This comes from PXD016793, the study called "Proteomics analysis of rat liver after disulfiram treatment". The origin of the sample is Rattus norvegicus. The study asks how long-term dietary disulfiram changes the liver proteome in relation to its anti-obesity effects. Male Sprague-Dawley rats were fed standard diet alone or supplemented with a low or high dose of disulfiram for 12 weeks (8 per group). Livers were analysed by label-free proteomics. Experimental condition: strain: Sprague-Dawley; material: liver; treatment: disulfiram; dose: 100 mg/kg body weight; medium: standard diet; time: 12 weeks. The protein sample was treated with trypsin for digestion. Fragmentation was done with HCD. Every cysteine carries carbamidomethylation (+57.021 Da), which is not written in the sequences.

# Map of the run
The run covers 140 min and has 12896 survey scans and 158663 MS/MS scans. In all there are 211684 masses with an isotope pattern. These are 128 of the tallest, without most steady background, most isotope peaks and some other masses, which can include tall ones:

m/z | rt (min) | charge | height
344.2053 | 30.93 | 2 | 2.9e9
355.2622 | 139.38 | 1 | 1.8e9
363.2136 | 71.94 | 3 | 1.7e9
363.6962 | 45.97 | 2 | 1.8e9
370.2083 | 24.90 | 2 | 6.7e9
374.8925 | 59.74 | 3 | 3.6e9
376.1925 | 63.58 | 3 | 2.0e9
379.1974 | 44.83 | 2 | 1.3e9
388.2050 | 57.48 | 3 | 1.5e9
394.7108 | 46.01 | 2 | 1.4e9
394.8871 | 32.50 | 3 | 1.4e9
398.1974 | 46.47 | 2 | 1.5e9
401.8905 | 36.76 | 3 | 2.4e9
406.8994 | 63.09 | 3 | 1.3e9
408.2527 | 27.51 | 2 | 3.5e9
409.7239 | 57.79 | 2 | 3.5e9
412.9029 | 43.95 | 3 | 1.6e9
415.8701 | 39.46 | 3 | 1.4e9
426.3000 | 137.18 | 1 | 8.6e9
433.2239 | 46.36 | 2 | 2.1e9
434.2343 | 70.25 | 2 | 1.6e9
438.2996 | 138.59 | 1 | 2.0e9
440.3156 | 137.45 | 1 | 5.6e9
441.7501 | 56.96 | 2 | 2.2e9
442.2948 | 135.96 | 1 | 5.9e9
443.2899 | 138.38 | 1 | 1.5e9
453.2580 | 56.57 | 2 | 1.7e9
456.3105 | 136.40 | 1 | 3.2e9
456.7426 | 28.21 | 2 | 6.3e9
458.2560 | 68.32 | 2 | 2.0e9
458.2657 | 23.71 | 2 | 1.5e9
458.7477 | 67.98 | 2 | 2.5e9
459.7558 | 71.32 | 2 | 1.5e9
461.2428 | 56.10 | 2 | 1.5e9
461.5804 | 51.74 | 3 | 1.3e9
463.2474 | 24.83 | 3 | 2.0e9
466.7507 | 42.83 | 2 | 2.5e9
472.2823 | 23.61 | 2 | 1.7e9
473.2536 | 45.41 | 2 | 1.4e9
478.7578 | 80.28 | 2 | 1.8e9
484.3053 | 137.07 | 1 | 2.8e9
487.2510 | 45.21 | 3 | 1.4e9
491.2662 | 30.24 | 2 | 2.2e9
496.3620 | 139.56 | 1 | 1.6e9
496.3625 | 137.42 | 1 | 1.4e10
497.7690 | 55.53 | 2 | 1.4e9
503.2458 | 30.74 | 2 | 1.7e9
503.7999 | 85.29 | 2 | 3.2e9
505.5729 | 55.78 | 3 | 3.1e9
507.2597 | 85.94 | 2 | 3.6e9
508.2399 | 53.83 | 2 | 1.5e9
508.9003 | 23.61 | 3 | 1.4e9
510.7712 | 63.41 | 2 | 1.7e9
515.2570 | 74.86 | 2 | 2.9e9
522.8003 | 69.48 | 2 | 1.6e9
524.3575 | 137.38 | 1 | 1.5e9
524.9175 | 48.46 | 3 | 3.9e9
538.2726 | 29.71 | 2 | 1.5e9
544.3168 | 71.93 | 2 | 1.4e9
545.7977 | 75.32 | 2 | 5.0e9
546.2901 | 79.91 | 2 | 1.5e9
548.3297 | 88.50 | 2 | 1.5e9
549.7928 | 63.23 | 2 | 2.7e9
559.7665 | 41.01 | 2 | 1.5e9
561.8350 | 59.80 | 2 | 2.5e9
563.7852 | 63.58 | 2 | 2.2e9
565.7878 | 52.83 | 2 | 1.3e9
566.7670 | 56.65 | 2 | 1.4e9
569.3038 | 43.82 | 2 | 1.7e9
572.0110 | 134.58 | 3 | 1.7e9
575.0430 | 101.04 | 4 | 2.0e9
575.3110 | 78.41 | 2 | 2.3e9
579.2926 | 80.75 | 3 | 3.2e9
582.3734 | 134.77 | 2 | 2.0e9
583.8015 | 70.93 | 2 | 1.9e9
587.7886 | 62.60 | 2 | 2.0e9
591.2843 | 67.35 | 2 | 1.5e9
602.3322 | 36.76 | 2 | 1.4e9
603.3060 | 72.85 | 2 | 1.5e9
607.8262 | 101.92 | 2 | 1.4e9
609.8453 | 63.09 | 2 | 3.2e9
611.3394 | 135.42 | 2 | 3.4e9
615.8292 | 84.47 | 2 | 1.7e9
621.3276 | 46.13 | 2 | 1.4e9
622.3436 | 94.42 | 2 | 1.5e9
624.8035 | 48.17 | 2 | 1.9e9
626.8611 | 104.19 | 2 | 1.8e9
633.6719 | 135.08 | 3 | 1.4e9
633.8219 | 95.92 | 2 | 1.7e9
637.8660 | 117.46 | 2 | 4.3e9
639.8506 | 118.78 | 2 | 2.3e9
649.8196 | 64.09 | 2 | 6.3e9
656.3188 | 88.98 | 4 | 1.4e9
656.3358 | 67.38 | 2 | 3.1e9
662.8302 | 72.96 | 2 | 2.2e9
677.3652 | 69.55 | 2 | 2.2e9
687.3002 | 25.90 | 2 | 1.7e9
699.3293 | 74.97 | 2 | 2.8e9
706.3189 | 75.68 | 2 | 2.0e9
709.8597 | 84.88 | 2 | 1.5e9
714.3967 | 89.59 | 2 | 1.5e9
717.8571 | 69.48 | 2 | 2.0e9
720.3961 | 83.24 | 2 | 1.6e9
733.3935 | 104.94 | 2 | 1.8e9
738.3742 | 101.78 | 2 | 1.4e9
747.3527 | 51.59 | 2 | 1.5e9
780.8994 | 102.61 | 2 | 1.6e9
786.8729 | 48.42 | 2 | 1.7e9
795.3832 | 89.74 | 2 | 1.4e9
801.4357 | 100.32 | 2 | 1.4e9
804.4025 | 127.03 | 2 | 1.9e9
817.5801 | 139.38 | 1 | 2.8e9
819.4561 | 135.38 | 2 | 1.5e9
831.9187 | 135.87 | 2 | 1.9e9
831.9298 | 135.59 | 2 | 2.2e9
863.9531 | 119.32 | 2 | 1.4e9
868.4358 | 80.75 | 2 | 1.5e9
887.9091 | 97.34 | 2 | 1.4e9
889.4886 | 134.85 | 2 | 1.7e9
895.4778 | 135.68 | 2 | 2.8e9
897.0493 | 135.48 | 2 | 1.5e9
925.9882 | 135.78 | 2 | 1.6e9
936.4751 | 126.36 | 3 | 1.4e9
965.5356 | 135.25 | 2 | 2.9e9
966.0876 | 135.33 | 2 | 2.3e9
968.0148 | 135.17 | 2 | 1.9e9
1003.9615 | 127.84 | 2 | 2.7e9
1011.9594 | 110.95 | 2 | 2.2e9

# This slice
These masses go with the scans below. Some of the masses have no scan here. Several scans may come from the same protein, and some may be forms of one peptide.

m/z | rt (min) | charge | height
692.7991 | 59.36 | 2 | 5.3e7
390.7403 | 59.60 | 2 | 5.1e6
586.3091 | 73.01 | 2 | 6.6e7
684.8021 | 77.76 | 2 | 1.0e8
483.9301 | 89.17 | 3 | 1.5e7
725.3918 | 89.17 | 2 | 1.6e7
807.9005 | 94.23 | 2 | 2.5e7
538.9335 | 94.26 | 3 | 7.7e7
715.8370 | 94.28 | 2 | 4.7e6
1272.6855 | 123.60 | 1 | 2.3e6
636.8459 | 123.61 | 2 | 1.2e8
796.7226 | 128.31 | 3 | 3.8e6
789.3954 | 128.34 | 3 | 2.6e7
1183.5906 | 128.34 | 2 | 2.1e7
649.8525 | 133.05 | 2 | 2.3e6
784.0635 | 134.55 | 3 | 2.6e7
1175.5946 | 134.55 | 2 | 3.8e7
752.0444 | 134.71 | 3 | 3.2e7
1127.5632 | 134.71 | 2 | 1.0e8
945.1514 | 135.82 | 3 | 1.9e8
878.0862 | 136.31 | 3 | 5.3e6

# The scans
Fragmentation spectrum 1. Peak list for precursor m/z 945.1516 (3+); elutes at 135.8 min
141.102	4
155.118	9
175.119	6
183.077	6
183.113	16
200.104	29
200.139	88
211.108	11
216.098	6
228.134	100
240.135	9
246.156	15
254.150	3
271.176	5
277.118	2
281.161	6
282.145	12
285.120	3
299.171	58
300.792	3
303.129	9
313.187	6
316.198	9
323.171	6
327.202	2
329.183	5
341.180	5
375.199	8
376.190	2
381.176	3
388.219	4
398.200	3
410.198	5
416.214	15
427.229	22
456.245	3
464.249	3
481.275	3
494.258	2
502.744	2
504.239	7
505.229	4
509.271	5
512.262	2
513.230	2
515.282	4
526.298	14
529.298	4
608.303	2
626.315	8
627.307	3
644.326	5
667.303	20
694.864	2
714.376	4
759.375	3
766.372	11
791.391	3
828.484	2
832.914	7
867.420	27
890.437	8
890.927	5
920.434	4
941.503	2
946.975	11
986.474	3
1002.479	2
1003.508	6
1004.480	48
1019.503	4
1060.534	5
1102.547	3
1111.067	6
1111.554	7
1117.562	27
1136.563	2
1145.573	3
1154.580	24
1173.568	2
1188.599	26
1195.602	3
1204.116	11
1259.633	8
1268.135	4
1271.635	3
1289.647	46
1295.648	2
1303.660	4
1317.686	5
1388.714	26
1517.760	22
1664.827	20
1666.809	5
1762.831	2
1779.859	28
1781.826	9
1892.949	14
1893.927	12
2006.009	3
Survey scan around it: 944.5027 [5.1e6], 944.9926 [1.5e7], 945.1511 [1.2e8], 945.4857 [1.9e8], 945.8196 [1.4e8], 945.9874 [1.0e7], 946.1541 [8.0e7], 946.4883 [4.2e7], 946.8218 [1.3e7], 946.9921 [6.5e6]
Interpretation: NLAQVSTNLLDFEVTALHTVYEEAR
Reliability: 99%
Peak annotations: 175.119 -> y1+, 246.156 -> y2+, 375.199 -> y3+, 504.239 -> y4+, 667.303 -> y5+, 766.372 -> y6+, 867.420 -> y7+, 1004.480 -> y8+, 502.744 -> y8++, 1117.562 -> y9+, 1188.599 -> y10+, 1289.647 -> y11+, 1388.714 -> y12+, 694.864 -> y12++, 1517.760 -> y13+, 759.375 -> y13++, 1664.827 -> y14+, 832.914 -> y14++, 1779.859 -> y15+, 890.437 -> y15++, 1892.949 -> y16+, 946.975 -> y16++, 2006.009 -> y17+, 1003.508 -> y17++, 1060.534 -> y18++, 1111.067 -> y19++, 1154.580 -> y20++, 1204.116 -> y21++, 1268.135 -> y22++, 1303.660 -> y23++, 228.134 -> b2+, 299.171 -> b3+, 427.229 -> b4+, 526.298 -> b5+, 714.376 -> b7+, 941.503 -> b9+, 986.474 -> y8-H2O+, 1271.635 -> y11-H2O+, 1762.831 -> y15-NH3+, 1102.547 -> y19-NH3++, 1145.573 -> y20-H2O++, 1195.602 -> y21-NH3++, 1259.633 -> y22-NH3++, 211.108 -> b2-NH3+, 281.161 -> b3-H2O+, 282.145 -> b3-NH3+, 410.198 -> b4-NH3+, 509.271 -> b5-NH3+, 200.139 -> a2+, 271.176 -> a3+, 200.104 -> int AQ, 216.098 -> int TN, 277.118 -> int FE, 285.120 -> int STN-H2O, 303.129 -> int STN, 313.187 -> int LAQ, 329.183 -> int TNL, 416.214 -> int QVST, 456.245 -> int NLLD, 505.229 -> int LDFE

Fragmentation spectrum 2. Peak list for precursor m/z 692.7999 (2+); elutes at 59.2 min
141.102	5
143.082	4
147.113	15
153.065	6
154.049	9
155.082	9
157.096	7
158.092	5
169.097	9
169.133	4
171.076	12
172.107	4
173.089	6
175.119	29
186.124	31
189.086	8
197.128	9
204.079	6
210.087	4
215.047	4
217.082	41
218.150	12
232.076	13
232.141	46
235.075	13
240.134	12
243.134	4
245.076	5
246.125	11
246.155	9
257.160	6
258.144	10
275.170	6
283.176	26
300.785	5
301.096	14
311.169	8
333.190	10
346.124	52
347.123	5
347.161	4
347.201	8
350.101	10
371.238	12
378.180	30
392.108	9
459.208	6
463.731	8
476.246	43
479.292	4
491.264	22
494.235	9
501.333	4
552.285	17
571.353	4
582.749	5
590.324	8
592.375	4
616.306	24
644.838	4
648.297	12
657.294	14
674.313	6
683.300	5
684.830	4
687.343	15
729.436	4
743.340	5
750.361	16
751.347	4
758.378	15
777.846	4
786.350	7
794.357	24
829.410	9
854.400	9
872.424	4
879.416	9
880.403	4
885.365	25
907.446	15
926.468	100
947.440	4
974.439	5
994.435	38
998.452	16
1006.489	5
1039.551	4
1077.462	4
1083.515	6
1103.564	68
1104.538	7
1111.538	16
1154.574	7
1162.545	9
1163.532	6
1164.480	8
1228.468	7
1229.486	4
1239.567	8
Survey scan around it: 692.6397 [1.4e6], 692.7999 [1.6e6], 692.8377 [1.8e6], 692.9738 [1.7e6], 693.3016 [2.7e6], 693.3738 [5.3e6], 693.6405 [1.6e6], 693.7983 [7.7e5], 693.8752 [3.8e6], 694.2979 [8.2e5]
Interpretation: GVSM[+15.9949]DECVLCAK
Reliability: 90%
Peak annotations: 147.113 -> y1+, 218.150 -> y2+, 378.180 -> y3+, 491.264 -> y4+, 590.324 -> y5+, 750.361 -> y6+, 879.416 -> y7+, 994.435 -> y8+, 157.096 -> b2+, 1077.462 -> y9-CH4SO+
Another precursor seems to contribute: TDELPAAAPADSAR (2+, m/z 692.84): 175.119 -> y1+, 217.082 -> b2+, 246.155 -> y2+, 333.190 -> y3+, 346.124 -> b3+, 459.208 -> b4+, 616.306 -> y6+, 687.343 -> y7+, 758.378 -> y8+, 829.410 -> y9+, 926.468 -> y10+, 1039.551 -> y11+

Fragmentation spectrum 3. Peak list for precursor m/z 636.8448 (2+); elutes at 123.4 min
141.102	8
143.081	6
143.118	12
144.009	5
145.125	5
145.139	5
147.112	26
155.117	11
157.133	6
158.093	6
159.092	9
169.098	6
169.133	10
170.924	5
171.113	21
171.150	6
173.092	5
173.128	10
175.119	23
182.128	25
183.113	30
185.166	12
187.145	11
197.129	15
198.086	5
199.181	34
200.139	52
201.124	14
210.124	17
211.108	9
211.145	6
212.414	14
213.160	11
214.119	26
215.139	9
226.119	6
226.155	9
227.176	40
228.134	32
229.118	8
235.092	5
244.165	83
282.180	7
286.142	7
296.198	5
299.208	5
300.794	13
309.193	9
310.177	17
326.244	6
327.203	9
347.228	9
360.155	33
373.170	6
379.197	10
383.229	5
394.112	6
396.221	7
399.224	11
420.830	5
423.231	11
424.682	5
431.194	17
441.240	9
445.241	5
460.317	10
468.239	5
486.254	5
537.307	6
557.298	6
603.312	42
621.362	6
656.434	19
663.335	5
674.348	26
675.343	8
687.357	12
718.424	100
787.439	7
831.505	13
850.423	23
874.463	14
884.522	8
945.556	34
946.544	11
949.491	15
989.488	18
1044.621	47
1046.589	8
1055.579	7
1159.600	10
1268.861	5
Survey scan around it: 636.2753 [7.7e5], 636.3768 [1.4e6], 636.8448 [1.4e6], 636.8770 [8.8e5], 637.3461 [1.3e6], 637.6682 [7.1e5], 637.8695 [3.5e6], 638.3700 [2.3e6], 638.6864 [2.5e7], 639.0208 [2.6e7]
Interpretation: LGLDSLAPFDPK
Reliability: 99%
Peak annotations: 147.112 -> y1+, 244.165 -> y2+, 603.312 -> y5+, 674.348 -> y6+, 787.439 -> y7+, 874.463 -> y8+, 989.488 -> y9+, 1159.600 -> y11+, 171.113 -> b2+, 399.224 -> b4+, 486.254 -> b5+, 226.155 -> y2-H2O+, 468.239 -> b5-H2O+, 143.118 -> a2+, 282.180 -> int LAP, 286.142 -> int GLD, 360.155 -> int PFD, 373.170 -> int GLDS, 431.194 -> int APFD
Another precursor seems to contribute: QVVNIPSFIVR (2+, m/z 636.38): 175.119 -> y1+, 228.134 -> b2+, 327.203 -> b3+, 718.424 -> y6+, 831.505 -> y7+, 945.556 -> y8+, 1044.621 -> y9+

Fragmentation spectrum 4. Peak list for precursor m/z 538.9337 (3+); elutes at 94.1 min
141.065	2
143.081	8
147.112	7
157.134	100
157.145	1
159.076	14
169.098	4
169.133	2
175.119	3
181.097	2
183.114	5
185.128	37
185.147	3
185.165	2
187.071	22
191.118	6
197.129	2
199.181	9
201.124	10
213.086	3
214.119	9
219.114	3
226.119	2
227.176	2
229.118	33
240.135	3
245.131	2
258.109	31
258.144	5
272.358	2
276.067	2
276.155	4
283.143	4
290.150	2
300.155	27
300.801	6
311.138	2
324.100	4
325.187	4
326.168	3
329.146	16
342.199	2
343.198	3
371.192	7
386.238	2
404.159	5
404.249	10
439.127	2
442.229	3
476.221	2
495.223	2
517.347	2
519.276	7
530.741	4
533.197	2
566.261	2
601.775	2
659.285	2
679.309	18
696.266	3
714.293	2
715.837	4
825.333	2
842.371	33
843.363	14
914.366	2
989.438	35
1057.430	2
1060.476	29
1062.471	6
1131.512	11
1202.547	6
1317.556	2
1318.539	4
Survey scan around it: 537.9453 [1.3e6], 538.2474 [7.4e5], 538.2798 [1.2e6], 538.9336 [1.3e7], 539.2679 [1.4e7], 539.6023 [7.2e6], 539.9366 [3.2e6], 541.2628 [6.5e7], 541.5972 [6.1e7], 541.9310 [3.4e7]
Interpretation: ALLDAAAFYCDKEK
Reliability: 99%
Peak annotations: 147.112 -> y1+, 276.155 -> y2+, 404.249 -> y3+, 519.276 -> y4+, 679.309 -> y5+, 842.371 -> y6+, 989.438 -> y7+, 495.223 -> y7++, 1060.476 -> y8+, 530.741 -> y8++, 1131.512 -> y9+, 566.261 -> y9++, 1202.547 -> y10+, 601.775 -> y10++, 659.285 -> y11++, 715.837 -> y12++, 185.128 -> b2+, 258.144 -> y2-H2O+, 386.238 -> y3-H2O+, 157.134 -> a2+, 143.081 -> int AA, 159.076 -> int DA-CO, 187.071 -> int DA, 191.118 -> int AF-CO, 199.181 -> int LL-CO, 201.124 -> int LD-CO, 214.119 -> int AAA, 219.114 -> int AF, 227.176 -> int LL, 229.118 -> int LD, 258.109 -> int DAA, 276.067 -> int CD, 283.143 -> int FY-CO, 290.150 -> int AAF, 300.155 -> int LDA, 311.138 -> int FY, 324.100 -> int YC, 329.146 -> int DAAA, 342.199 -> int LLD, 371.192 -> int LDAA, 404.159 -> int CDK, 439.127 -> int YCD

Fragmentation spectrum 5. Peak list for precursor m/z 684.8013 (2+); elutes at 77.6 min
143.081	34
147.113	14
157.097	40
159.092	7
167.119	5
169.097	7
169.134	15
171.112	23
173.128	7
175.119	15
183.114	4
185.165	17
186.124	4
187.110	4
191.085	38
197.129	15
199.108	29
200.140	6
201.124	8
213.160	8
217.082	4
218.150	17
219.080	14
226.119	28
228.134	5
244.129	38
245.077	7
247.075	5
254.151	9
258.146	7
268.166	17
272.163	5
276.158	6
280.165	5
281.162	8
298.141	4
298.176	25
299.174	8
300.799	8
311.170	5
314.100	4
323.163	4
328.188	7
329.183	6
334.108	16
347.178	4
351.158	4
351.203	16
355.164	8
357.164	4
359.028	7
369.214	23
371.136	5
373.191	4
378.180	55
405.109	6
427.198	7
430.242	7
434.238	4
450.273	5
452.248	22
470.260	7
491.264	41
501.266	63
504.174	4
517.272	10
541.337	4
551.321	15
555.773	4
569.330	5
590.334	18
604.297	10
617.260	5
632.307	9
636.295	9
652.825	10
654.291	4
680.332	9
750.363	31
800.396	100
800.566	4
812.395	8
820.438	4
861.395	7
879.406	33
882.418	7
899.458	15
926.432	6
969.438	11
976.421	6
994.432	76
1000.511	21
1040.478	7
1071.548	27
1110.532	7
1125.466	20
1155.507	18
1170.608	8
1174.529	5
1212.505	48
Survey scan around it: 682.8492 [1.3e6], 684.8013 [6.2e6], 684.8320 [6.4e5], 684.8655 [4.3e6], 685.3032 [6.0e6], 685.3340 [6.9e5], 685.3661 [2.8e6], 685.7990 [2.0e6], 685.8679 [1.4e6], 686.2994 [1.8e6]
Compared with scan 2, the neutral mass is about 16.00 Da lighter. The peaks in common include scan 2's y1+, y2+, y3+, y4+, y5+, y6+, y7+ and y8+.
Interpretation: GVSMDECVLCAK
Reliability: 99%
Peak annotations: 147.113 -> y1+, 218.150 -> y2+, 378.180 -> y3+, 491.264 -> y4+, 590.334 -> y5+, 750.363 -> y6+, 879.406 -> y7+, 994.432 -> y8+, 1125.466 -> y9+, 1212.505 -> y10+, 157.097 -> b2+, 244.129 -> b3+, 200.140 -> y2-H2O+, 201.124 -> y2-NH3+, 861.395 -> y7-H2O+, 976.421 -> y8-H2O+, 226.119 -> b3-H2O+, 334.108 -> int SMD, 373.191 -> int CVL, 405.109 -> int DEC, 504.174 -> int DECV
Another precursor seems to contribute: TPVATVPAMPQEK (2+, m/z 684.87): 199.108 -> b2+, 298.176 -> b3+, 369.214 -> b4+, 470.260 -> b5+, 501.266 -> y4+, 569.330 -> b6+, 632.307 -> y5+, 800.396 -> y7+, 1000.511 -> y9+, 1071.548 -> y10+

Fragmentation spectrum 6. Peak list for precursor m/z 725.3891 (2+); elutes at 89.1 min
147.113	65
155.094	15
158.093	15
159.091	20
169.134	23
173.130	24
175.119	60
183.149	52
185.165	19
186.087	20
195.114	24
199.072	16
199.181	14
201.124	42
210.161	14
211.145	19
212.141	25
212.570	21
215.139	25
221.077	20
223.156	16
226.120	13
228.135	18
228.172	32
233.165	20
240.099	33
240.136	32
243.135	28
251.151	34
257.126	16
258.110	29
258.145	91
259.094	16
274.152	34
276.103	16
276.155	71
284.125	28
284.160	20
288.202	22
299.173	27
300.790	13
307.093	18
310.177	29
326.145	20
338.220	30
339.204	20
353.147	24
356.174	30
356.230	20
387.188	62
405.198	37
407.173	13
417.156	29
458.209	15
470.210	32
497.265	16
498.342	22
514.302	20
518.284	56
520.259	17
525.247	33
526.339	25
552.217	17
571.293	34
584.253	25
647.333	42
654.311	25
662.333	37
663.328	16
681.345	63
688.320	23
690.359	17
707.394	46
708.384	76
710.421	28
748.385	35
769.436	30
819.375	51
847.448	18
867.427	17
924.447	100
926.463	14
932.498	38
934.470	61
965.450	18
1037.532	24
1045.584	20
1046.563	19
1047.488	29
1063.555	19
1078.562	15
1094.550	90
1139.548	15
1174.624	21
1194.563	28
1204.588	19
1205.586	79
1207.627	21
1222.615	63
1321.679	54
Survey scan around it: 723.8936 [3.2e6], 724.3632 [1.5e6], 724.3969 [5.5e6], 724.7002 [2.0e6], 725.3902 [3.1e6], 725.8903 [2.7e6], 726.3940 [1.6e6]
Interpretation: KVQGIGWYLEEK
Reliability: 99%
Peak annotations: 147.113 -> y1+, 276.155 -> y2+, 405.198 -> y3+, 518.284 -> y4+, 681.345 -> y5+, 867.427 -> y6+, 924.447 -> y7+, 1037.532 -> y8+, 1094.550 -> y9+, 1222.615 -> y10+, 1321.679 -> y11+, 228.172 -> b2+, 356.230 -> b3+, 526.339 -> b5+, 769.436 -> b7+, 932.498 -> b8+, 1045.584 -> b9+, 1174.624 -> b10+, 258.145 -> y2-H2O+, 387.188 -> y3-H2O+, 663.328 -> y5-H2O+, 1204.588 -> y10-H2O+, 1205.586 -> y10-NH3+, 210.161 -> b2-H2O+, 211.145 -> b2-NH3+, 338.220 -> b3-H2O+, 339.204 -> b3-NH3+, 498.342 -> a5+, 228.135 -> int GIG, 299.173 -> int QGI, 407.173 -> int GWY, 520.259 -> int IGWY, 159.091 -> immonium W

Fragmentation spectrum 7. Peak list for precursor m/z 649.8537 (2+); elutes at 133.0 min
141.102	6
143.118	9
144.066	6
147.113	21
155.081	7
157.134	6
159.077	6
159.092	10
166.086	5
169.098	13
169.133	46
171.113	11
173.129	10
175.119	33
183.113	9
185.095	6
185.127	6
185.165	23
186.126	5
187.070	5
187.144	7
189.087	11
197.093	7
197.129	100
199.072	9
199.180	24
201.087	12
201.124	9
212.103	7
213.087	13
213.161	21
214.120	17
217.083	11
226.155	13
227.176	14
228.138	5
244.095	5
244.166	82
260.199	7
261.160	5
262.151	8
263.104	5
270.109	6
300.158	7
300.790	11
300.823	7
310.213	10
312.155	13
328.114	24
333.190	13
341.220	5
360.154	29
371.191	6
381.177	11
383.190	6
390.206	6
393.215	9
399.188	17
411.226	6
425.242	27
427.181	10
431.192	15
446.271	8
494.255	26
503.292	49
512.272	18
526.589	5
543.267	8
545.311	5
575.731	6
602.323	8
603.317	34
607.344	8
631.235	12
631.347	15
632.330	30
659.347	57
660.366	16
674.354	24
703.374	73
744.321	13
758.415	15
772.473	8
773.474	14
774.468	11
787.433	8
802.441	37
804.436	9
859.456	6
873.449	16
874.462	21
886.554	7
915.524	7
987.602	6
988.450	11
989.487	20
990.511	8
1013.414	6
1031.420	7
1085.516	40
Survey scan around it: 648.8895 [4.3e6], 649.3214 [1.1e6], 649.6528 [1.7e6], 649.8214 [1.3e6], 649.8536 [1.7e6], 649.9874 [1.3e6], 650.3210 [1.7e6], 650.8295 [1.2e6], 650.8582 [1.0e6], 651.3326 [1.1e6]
Compared with scan 3, the neutral mass is about 26.02 Da heavier. The peaks in common include that scan's y1+, y2+, y5+, y6+, y7+, y8+ and y9+. Moved by the same mass: that scan's b2+ to 197.129, b4+ to 425.242, b5+ to 512.272.
Interpretation: [+26.0157]-LGLDSLAPFDPK
Reliability: 90%
Peak annotations: 147.113 -> y1+, 244.166 -> y2+, 603.317 -> y5+, 674.354 -> y6+, 787.433 -> y7+, 874.462 -> y8+, 989.487 -> y9+, 197.129 -> b2+, 310.213 -> b3+, 425.242 -> b4+, 512.272 -> b5+, 226.155 -> y2-H2O+, 494.255 -> b5-H2O+, 607.344 -> b6-H2O+, 169.133 -> a2+, 360.154 -> int PFD, 431.192 -> int APFD

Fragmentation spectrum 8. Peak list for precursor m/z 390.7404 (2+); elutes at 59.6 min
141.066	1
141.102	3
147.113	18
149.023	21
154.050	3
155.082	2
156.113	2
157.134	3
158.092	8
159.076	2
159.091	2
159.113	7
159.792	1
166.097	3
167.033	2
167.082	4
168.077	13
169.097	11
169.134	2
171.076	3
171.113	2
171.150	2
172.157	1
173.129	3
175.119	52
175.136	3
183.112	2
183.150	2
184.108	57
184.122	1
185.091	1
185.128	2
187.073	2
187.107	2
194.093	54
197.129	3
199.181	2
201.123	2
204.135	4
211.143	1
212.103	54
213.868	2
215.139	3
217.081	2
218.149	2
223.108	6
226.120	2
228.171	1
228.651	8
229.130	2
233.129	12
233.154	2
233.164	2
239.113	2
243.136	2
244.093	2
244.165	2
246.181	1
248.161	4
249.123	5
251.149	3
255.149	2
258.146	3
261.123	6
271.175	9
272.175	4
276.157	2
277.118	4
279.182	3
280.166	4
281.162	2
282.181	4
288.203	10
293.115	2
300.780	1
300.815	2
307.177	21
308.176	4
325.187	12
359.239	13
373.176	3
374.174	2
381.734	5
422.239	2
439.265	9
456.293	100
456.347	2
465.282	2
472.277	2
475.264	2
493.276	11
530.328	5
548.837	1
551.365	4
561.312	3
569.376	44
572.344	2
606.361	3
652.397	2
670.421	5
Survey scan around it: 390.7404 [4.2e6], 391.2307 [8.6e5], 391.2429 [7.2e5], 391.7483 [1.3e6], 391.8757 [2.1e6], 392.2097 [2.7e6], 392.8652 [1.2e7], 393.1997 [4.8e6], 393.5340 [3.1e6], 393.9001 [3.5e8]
Interpretation: QT[-18.0106]LPAIR
Reliability: 70%
Peak annotations: 175.119 -> y1+, 288.203 -> y2+, 359.239 -> y3+, 456.293 -> y4+, 228.651 -> y4++, 569.376 -> y5+, 212.103 -> b2+, 325.187 -> b3+, 422.239 -> b4+, 493.276 -> b5+, 606.361 -> b6+, 158.092 -> y1-NH3+, 271.175 -> y2-NH3+, 439.265 -> y4-NH3+, 194.093 -> b2-H2O+, 307.177 -> b3-H2O+, 475.264 -> b5-H2O+, 184.108 -> a2+, 465.282 -> a5+, 381.734 -> precursor-H2O++, 141.102 -> int PA-CO, 157.134 -> int AI-CO, 169.097 -> int PA, 169.134 -> int T[-18.0106]L-CO, 183.150 -> int LP-CO, 185.128 -> int AI, 197.129 -> int T[-18.0106]L, 211.143 -> int LP, 282.181 -> int LPA

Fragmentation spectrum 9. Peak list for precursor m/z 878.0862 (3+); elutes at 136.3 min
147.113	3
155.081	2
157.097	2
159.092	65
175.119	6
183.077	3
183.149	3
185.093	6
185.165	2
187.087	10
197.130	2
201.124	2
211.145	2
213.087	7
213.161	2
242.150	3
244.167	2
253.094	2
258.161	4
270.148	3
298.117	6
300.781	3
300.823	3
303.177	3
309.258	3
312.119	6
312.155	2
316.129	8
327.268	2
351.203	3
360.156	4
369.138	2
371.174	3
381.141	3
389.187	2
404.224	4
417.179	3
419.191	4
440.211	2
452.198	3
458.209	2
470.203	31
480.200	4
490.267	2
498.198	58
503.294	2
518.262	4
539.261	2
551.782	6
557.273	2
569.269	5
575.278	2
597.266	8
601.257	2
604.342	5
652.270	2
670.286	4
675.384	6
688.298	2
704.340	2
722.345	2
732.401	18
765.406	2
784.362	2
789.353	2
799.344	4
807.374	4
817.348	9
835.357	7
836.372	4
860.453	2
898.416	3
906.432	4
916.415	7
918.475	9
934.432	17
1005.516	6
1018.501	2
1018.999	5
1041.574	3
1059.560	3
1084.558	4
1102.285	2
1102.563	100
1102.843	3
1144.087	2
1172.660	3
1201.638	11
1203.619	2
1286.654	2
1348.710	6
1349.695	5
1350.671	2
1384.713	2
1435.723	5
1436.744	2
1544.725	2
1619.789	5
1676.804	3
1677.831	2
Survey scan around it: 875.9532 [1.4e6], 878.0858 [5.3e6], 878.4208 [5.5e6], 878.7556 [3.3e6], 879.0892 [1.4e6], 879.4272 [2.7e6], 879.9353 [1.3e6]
Interpretation: [-17.0265]-QAEWVPDFGPSSFVPSWGATVTGAR
Reliability: 99%
Peak annotations: 175.119 -> y1+, 303.177 -> y3+, 404.224 -> y4+, 503.294 -> y5+, 604.342 -> y6+, 675.384 -> y7+, 732.401 -> y8+, 918.475 -> y9+, 1005.516 -> y10+, 1102.563 -> y11+, 551.782 -> y11++, 1201.638 -> y12+, 1348.710 -> y13+, 1435.723 -> y14+, 1619.789 -> y16+, 1018.501 -> y20++, 183.077 -> b2+, 312.119 -> b3+, 498.198 -> b4+, 597.266 -> b5+, 1084.558 -> y11-H2O+, 155.081 -> a2+, 470.203 -> a4+, 569.269 -> a5+, 157.097 -> int PS-CO, 185.093 -> int PS, 197.130 -> int VP, 201.124 -> int TV, 213.087 -> int PD, 298.117 -> int EW-H2O, 312.155 -> int VPD, 316.129 -> int EW, 360.156 -> int PDF, 371.174 -> int PSW, 417.179 -> int PDFG, 419.191 -> int PSSF, 518.262 -> int PSSFV, 601.257 -> int PDFGPS, 159.092 -> immonium W, 1018.999 -> y20++ isotope

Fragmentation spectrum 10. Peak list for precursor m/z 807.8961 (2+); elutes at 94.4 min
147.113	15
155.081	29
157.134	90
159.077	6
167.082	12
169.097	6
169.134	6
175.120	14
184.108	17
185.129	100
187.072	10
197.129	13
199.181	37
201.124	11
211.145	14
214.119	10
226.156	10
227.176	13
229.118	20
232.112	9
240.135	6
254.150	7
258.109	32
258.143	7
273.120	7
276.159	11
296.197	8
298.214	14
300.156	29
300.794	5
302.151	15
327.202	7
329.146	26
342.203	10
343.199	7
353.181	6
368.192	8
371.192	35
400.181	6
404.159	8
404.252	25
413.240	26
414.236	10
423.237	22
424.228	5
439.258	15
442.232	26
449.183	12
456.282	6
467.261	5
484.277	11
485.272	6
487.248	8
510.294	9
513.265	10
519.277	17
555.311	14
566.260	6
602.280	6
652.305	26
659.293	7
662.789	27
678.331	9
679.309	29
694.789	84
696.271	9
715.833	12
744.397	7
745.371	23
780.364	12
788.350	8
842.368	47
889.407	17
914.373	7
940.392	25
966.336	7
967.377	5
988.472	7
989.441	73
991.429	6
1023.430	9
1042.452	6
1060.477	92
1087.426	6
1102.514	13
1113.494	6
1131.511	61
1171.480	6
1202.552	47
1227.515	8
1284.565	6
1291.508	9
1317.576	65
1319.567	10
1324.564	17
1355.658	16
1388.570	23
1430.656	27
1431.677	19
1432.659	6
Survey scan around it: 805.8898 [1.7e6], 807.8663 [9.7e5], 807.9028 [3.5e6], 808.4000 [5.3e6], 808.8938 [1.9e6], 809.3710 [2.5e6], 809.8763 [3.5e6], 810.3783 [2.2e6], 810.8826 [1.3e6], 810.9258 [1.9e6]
Same neutral mass as scan 4, at another charge and at about the same time. Shared peaks include that scan's y6+, y7+, y8+, y9+, y9++, y10+, y11++ and y12++.
Interpretation: ALLDAAAFYCDKEK
Reliability: 99%
Peak annotations: 147.113 -> y1+, 404.252 -> y3+, 519.277 -> y4+, 679.309 -> y5+, 842.368 -> y6+, 989.441 -> y7+, 1060.477 -> y8+, 1131.511 -> y9+, 566.260 -> y9++, 1202.552 -> y10+, 1317.576 -> y11+, 659.293 -> y11++, 1430.656 -> y12+, 715.833 -> y12++, 185.129 -> b2+, 298.214 -> b3+, 413.240 -> b4+, 484.277 -> b5+, 555.311 -> b6+, 258.143 -> y2-H2O+, 1113.494 -> y9-H2O+, 157.134 -> a2+, 456.282 -> a5+, 159.077 -> int DA-CO, 187.072 -> int DA, 201.124 -> int LD-CO, 214.119 -> int AAA, 229.118 -> int LD, 258.109 -> int DAA, 300.156 -> int LDA, 329.146 -> int DAAA, 342.203 -> int LLD, 371.192 -> int LDAA, 404.159 -> int CDK
Another precursor seems to contribute: IIPGFM[+15.9949]CQGGDFTR (2+, m/z 807.87): 175.120 -> y1+, 227.176 -> b2+, 423.237 -> y3+, 652.305 -> y6+, 780.364 -> y7+, 940.392 -> y8+, 1087.426 -> y9+, 1388.570 -> y12+

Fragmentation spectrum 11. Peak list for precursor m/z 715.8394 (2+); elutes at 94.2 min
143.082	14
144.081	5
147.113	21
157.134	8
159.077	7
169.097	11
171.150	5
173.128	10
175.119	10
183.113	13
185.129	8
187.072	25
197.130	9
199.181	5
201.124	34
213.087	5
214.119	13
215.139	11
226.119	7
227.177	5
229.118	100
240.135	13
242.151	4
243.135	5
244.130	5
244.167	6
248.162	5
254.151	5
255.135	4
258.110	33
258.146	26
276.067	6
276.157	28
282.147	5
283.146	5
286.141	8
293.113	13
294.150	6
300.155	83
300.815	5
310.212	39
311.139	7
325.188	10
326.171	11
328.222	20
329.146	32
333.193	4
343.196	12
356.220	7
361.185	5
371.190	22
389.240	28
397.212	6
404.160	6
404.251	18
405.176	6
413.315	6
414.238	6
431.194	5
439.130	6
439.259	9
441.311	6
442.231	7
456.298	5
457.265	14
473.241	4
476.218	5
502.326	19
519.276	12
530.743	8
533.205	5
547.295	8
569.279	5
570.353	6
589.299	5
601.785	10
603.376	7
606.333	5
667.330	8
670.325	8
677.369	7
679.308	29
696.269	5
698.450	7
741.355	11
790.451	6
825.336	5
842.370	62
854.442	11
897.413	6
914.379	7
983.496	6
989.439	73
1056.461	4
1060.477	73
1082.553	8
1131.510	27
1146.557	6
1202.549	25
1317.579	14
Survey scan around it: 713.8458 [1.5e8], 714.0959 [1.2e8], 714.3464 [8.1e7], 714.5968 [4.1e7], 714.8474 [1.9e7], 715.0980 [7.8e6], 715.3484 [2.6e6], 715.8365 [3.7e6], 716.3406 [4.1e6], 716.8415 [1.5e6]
Compared with scan 10, the neutral mass is about 184.11 Da lighter. The peaks in common include that scan's y4+, y5+, y6+, y7+, y8+, y9+, y10+ and y11+. Moved by the same mass: that scan's b5+ to 300.155 (b3+ here), b6+ to 371.190 (b4+ here).
Interpretation: LDAAAFYCDKEK
Reliability: 90%
Peak annotations: 147.113 -> y1+, 276.157 -> y2+, 404.251 -> y3+, 519.276 -> y4+, 679.308 -> y5+, 842.370 -> y6+, 989.439 -> y7+, 1060.477 -> y8+, 530.743 -> y8++, 1131.510 -> y9+, 1202.549 -> y10+, 601.785 -> y10++, 1317.579 -> y11+, 229.118 -> b2+, 300.155 -> b3+, 371.190 -> b4+, 442.231 -> b5+, 589.299 -> b6+, 258.146 -> y2-H2O+, 825.336 -> y6-NH3+, 282.147 -> b3-H2O+, 201.124 -> a2+, 343.196 -> a4+, 414.238 -> a5+, 143.082 -> int AA, 159.077 -> int DA-CO, 187.072 -> int DA, 214.119 -> int AAA, 244.130 -> int DK, 258.110 -> int DAA, 276.067 -> int CD, 283.146 -> int FY-CO, 311.139 -> int FY, 329.146 -> int DAAA, 361.185 -> int AAAF, 404.160 -> int CDK, 439.130 -> int YCD, 533.205 -> int CDKE

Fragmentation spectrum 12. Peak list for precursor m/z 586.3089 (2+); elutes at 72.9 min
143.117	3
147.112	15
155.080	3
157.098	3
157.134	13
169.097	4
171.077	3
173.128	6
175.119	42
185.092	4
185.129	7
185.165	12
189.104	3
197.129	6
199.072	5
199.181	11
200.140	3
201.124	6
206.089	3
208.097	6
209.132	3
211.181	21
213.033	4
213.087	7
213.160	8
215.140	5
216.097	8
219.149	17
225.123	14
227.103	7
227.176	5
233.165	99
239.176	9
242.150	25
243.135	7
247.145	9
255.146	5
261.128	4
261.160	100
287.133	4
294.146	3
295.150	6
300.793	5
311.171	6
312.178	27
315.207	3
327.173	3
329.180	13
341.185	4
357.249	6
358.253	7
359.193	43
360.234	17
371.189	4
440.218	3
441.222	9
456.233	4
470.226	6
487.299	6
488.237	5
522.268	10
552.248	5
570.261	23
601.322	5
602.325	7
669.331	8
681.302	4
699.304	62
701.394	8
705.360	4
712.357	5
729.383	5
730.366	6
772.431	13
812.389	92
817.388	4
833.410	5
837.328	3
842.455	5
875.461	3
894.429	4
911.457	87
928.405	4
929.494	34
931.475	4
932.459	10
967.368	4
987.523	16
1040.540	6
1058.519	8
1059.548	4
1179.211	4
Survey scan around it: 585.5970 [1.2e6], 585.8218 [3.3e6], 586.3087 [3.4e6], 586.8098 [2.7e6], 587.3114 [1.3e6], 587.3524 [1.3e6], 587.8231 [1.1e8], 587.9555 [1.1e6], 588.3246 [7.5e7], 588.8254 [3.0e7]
Interpretation: LFVLEEEHR
Reliability: 99%
Peak annotations: 175.119 -> y1+, 312.178 -> y2+, 441.222 -> y3+, 570.261 -> y4+, 699.304 -> y5+, 812.389 -> y6+, 911.457 -> y7+, 456.233 -> y7++, 1058.519 -> y8+, 261.160 -> b2+, 295.150 -> y2-NH3+, 552.248 -> y4-H2O+, 894.429 -> y7-NH3+, 233.165 -> a2+, 185.165 -> int VL-CO, 213.160 -> int VL, 215.140 -> int LE-CO, 219.149 -> int FV-CO, 225.123 -> int LE-H2O, 243.135 -> int LE, 247.145 -> int FV

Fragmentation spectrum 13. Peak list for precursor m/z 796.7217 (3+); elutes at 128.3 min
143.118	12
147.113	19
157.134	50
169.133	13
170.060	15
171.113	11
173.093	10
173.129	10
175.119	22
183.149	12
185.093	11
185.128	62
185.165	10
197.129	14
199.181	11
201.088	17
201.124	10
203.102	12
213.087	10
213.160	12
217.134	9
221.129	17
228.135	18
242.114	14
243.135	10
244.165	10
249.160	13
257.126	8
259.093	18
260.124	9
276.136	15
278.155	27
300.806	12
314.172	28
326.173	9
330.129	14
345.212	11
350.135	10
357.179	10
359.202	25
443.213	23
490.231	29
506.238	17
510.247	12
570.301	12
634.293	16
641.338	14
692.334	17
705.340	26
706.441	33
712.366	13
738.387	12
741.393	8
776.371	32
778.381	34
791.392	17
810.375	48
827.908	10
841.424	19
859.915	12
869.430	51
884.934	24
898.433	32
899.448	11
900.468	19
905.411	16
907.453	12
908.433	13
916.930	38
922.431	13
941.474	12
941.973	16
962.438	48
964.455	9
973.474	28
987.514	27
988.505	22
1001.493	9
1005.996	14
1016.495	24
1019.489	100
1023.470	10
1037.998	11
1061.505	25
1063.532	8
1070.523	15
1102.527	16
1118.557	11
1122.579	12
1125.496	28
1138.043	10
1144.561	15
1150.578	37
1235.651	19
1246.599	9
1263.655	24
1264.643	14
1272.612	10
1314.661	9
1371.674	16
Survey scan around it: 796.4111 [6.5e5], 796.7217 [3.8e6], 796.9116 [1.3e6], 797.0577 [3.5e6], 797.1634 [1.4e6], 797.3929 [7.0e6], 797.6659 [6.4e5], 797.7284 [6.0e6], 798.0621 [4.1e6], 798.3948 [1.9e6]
Interpretation: not identified

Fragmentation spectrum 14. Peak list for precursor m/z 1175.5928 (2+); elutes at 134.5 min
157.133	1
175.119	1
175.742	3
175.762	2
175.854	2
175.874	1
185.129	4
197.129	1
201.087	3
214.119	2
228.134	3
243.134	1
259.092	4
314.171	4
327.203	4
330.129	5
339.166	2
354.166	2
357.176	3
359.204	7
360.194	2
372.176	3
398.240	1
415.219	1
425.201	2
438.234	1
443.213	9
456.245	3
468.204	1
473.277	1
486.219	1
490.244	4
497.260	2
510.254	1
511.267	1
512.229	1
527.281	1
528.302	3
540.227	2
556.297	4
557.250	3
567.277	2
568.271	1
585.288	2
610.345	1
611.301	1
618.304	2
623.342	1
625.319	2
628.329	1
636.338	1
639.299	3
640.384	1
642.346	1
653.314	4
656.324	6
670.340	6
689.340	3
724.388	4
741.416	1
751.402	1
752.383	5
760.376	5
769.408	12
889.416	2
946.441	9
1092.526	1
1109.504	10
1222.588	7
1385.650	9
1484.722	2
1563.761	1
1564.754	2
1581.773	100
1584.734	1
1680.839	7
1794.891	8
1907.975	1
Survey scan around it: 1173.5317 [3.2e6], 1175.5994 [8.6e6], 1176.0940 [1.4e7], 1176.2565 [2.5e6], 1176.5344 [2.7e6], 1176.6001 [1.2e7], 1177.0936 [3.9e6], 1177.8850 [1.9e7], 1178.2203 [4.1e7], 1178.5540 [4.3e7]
Interpretation: LAEELNVPVYLYGEAAQMPSR
Reliability: 99%
Peak annotations: 175.119 -> y1+, 359.204 -> y3+, 490.244 -> y4+, 618.304 -> y5+, 689.340 -> y6+, 760.376 -> y7+, 889.416 -> y8+, 946.441 -> y9+, 1109.504 -> y10+, 1222.588 -> y11+, 1385.650 -> y12+, 1484.722 -> y13+, 1581.773 -> y14+, 1680.839 -> y15+, 1794.891 -> y16+, 1907.975 -> y17+, 185.129 -> b2+, 314.171 -> b3+, 443.213 -> b4+, 556.297 -> b5+, 670.340 -> b6+, 769.408 -> b7+, 1563.761 -> y14-H2O+, 1564.754 -> y14-NH3+, 425.201 -> b4-H2O+, 653.314 -> b6-NH3+, 751.402 -> b7-H2O+, 752.383 -> b7-NH3+, 157.133 -> a2+, 415.219 -> a4+, 528.302 -> a5+, 642.346 -> a6+, 741.416 -> a7+, 197.129 -> int VP, 201.087 -> int AE, 214.119 -> int NV, 228.134 -> int LN, 243.134 -> int EL, 259.092 -> int EE, 327.203 -> int LNV, 330.129 -> int AEE, 339.166 -> int ELN-H2O, 354.166 -> int EEL-H2O, 357.176 -> int ELN, 360.194 -> int PVY, 372.176 -> int EEL, 456.245 -> int ELNV, 473.277 -> int PVYL, 486.219 -> int EELN, 636.338 -> int PVYLY

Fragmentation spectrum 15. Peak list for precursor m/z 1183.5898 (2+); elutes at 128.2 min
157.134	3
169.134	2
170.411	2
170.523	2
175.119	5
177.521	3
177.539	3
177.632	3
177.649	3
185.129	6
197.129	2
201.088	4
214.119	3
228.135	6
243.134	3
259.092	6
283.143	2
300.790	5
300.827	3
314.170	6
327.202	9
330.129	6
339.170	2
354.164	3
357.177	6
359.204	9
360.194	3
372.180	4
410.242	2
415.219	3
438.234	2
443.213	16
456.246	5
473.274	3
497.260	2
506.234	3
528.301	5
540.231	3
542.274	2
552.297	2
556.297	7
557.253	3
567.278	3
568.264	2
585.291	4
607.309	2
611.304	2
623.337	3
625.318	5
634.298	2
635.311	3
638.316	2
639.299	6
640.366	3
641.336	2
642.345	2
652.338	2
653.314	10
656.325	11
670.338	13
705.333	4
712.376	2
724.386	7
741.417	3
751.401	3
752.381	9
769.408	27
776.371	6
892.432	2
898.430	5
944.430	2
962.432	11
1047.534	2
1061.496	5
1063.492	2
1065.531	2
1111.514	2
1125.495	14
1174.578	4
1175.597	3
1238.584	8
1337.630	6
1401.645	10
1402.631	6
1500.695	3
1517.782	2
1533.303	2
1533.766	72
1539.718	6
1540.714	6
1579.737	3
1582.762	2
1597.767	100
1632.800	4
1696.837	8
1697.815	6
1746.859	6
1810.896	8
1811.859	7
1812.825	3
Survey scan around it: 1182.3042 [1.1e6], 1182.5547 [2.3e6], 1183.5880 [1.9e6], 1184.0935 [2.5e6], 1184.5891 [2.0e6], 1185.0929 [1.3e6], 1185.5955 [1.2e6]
Against scan 14, this peptide measures about 15.99 Da heavier. The peaks in common include that scan's b2+, b3+, b4+, b5+, b6+, b7+, y1+ and y3+. Shifted by that mass: that scan's y4+ to 506.234, y5+ to 634.298, y6+ to 705.333, y7+ to 776.371, y9+ to 962.432.
Interpretation: LAEELNVPVYLYGEAAQM[+15.9949]PSR
Reliability: 99%
Peak annotations: 175.119 -> y1+, 359.204 -> y3+, 506.234 -> y4+, 634.298 -> y5+, 705.333 -> y6+, 776.371 -> y7+, 962.432 -> y9+, 1125.495 -> y10+, 1238.584 -> y11+, 1401.645 -> y12+, 1597.767 -> y14+, 1696.837 -> y15+, 185.129 -> b2+, 314.170 -> b3+, 443.213 -> b4+, 556.297 -> b5+, 670.338 -> b6+, 769.408 -> b7+, 641.336 -> y6-CH4SO+, 712.376 -> y7-CH4SO+, 944.430 -> y9-H2O+, 1061.496 -> y10-CH4SO+, 1533.766 -> y14-CH4SO+, 653.314 -> b6-NH3+, 751.401 -> b7-H2O+, 752.381 -> b7-NH3+, 157.134 -> a2+, 415.219 -> a4+, 528.301 -> a5+, 642.345 -> a6+, 741.417 -> a7+, 1174.578 -> precursor-H2O++, 169.134 -> int VP-CO, 197.129 -> int VP, 201.088 -> int AE, 214.119 -> int NV, 228.135 -> int LN, 243.134 -> int EL, 259.092 -> int EE, 327.202 -> int LNV, 330.129 -> int AEE, 357.177 -> int ELN, 360.194 -> int PVY, 410.242 -> int NVPV, 456.246 -> int ELNV, 473.274 -> int PVYL

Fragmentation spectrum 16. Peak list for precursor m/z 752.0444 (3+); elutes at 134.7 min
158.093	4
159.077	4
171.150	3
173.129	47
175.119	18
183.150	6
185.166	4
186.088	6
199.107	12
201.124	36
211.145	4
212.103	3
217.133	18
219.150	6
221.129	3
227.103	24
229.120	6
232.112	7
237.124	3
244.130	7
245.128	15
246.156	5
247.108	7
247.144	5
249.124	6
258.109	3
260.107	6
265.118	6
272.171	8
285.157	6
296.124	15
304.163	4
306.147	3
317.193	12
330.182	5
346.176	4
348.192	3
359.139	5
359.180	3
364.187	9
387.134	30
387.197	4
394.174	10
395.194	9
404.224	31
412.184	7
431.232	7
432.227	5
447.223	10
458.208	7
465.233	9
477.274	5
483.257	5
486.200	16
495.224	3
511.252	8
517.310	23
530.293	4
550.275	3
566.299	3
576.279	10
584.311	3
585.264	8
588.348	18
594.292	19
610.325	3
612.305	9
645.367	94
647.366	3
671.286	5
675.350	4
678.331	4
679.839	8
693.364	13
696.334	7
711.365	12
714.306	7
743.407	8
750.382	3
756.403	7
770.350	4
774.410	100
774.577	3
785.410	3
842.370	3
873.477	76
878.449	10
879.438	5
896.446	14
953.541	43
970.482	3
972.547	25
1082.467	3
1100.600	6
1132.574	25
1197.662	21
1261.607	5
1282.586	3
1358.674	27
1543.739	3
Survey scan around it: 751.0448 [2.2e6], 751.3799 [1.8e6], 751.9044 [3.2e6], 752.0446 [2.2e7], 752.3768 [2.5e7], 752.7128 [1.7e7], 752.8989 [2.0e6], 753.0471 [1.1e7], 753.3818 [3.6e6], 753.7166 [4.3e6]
Interpretation: TVYTFVGQPECVVEGALSAAR
Reliability: 99%
Peak annotations: 175.119 -> y1+, 246.156 -> y2+, 317.193 -> y3+, 404.224 -> y4+, 517.310 -> y5+, 588.348 -> y6+, 645.367 -> y7+, 774.410 -> y8+, 873.477 -> y9+, 972.547 -> y10+, 1132.574 -> y11+, 1261.607 -> y12+, 1358.674 -> y13+, 679.839 -> y13++, 1543.739 -> y15+, 201.124 -> b2+, 364.187 -> b3+, 465.233 -> b4+, 612.305 -> b5+, 711.365 -> b6+, 896.446 -> b8+, 1282.586 -> b11+, 158.093 -> y1-NH3+, 387.197 -> y4-NH3+, 756.403 -> y8-H2O+, 346.176 -> b3-H2O+, 447.223 -> b4-H2O+, 594.292 -> b5-H2O+, 693.364 -> b6-H2O+, 750.382 -> b7-H2O+, 878.449 -> b8-H2O+, 173.129 -> a2+, 584.311 -> a5+, 159.077 -> int SA, 186.088 -> int GQ, 199.107 -> int PE-CO, 219.150 -> int FV-CO, 221.129 -> int TF-CO, 227.103 -> int PE, 229.120 -> int VE, 232.112 -> int CV-CO, 237.124 -> int YT-CO, 247.108 -> int YT-H2O, 247.144 -> int FV, 249.124 -> int TF, 258.109 -> int EGA, 260.107 -> int CV, 265.118 -> int YT, 285.157 -> int VGQ, 304.163 -> int FVG, 330.182 -> int TFV-H2O, 348.192 -> int TFV, 387.134 -> int PEC, 394.174 -> int YTF-H2O, 412.184 -> int YTF, 432.227 -> int FVGQ, 486.200 -> int PECV, 511.252 -> int VYTF

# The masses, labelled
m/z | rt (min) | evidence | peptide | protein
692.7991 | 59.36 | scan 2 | GVSM[+15.9949]DECVLCAK | Ftcd
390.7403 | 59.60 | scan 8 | QT[-18.0106]LPAIR (uncertain) | Ftcd, if the peptide is right
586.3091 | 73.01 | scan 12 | LFVLEEEHR | Ftcd
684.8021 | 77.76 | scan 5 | GVSMDECVLCAK | Ftcd
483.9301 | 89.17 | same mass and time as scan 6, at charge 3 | KVQGIGWYLEEK | Ftcd
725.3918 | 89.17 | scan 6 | KVQGIGWYLEEK | Ftcd
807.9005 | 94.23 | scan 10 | ALLDAAAFYCDKEK | Ftcd
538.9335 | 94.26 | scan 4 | ALLDAAAFYCDKEK | Ftcd
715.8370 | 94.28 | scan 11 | LDAAAFYCDKEK | Ftcd
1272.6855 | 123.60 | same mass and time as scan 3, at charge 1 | LGLDSLAPFDPK | Ftcd
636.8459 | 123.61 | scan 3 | LGLDSLAPFDPK | Ftcd
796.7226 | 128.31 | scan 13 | unassigned | -
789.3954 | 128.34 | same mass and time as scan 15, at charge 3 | LAEELNVPVYLYGEAAQM[+15.9949]PSR | Ftcd
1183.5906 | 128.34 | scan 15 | LAEELNVPVYLYGEAAQM[+15.9949]PSR | Ftcd
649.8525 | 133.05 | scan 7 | [+26.0157]-LGLDSLAPFDPK | Ftcd
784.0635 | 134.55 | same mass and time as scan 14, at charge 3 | LAEELNVPVYLYGEAAQMPSR | Ftcd
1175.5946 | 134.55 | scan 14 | LAEELNVPVYLYGEAAQMPSR | Ftcd
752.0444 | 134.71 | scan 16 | TVYTFVGQPECVVEGALSAAR | Ftcd
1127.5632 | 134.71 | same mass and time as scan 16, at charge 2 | TVYTFVGQPECVVEGALSAAR | Ftcd
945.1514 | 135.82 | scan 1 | NLAQVSTNLLDFEVTALHTVYEEAR | Ftcd
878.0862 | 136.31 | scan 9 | [-17.0265]-QAEWVPDFGPSSFVPSWGATVTGAR | Ftcd

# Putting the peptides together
- Scans 1, 2, 3, 4, 5, 6, 7, 9, 10, 11, 12, 14, 15 and 16: 10 peptides of Formimidoyltransferase-cyclodeaminase (Ftcd, O88618). These scans cover residues 47-67, 98-109, 115-135, 155-179, 218-254, 277-299 and 307-318 of its 541 residues. Scan 8 may belong here too.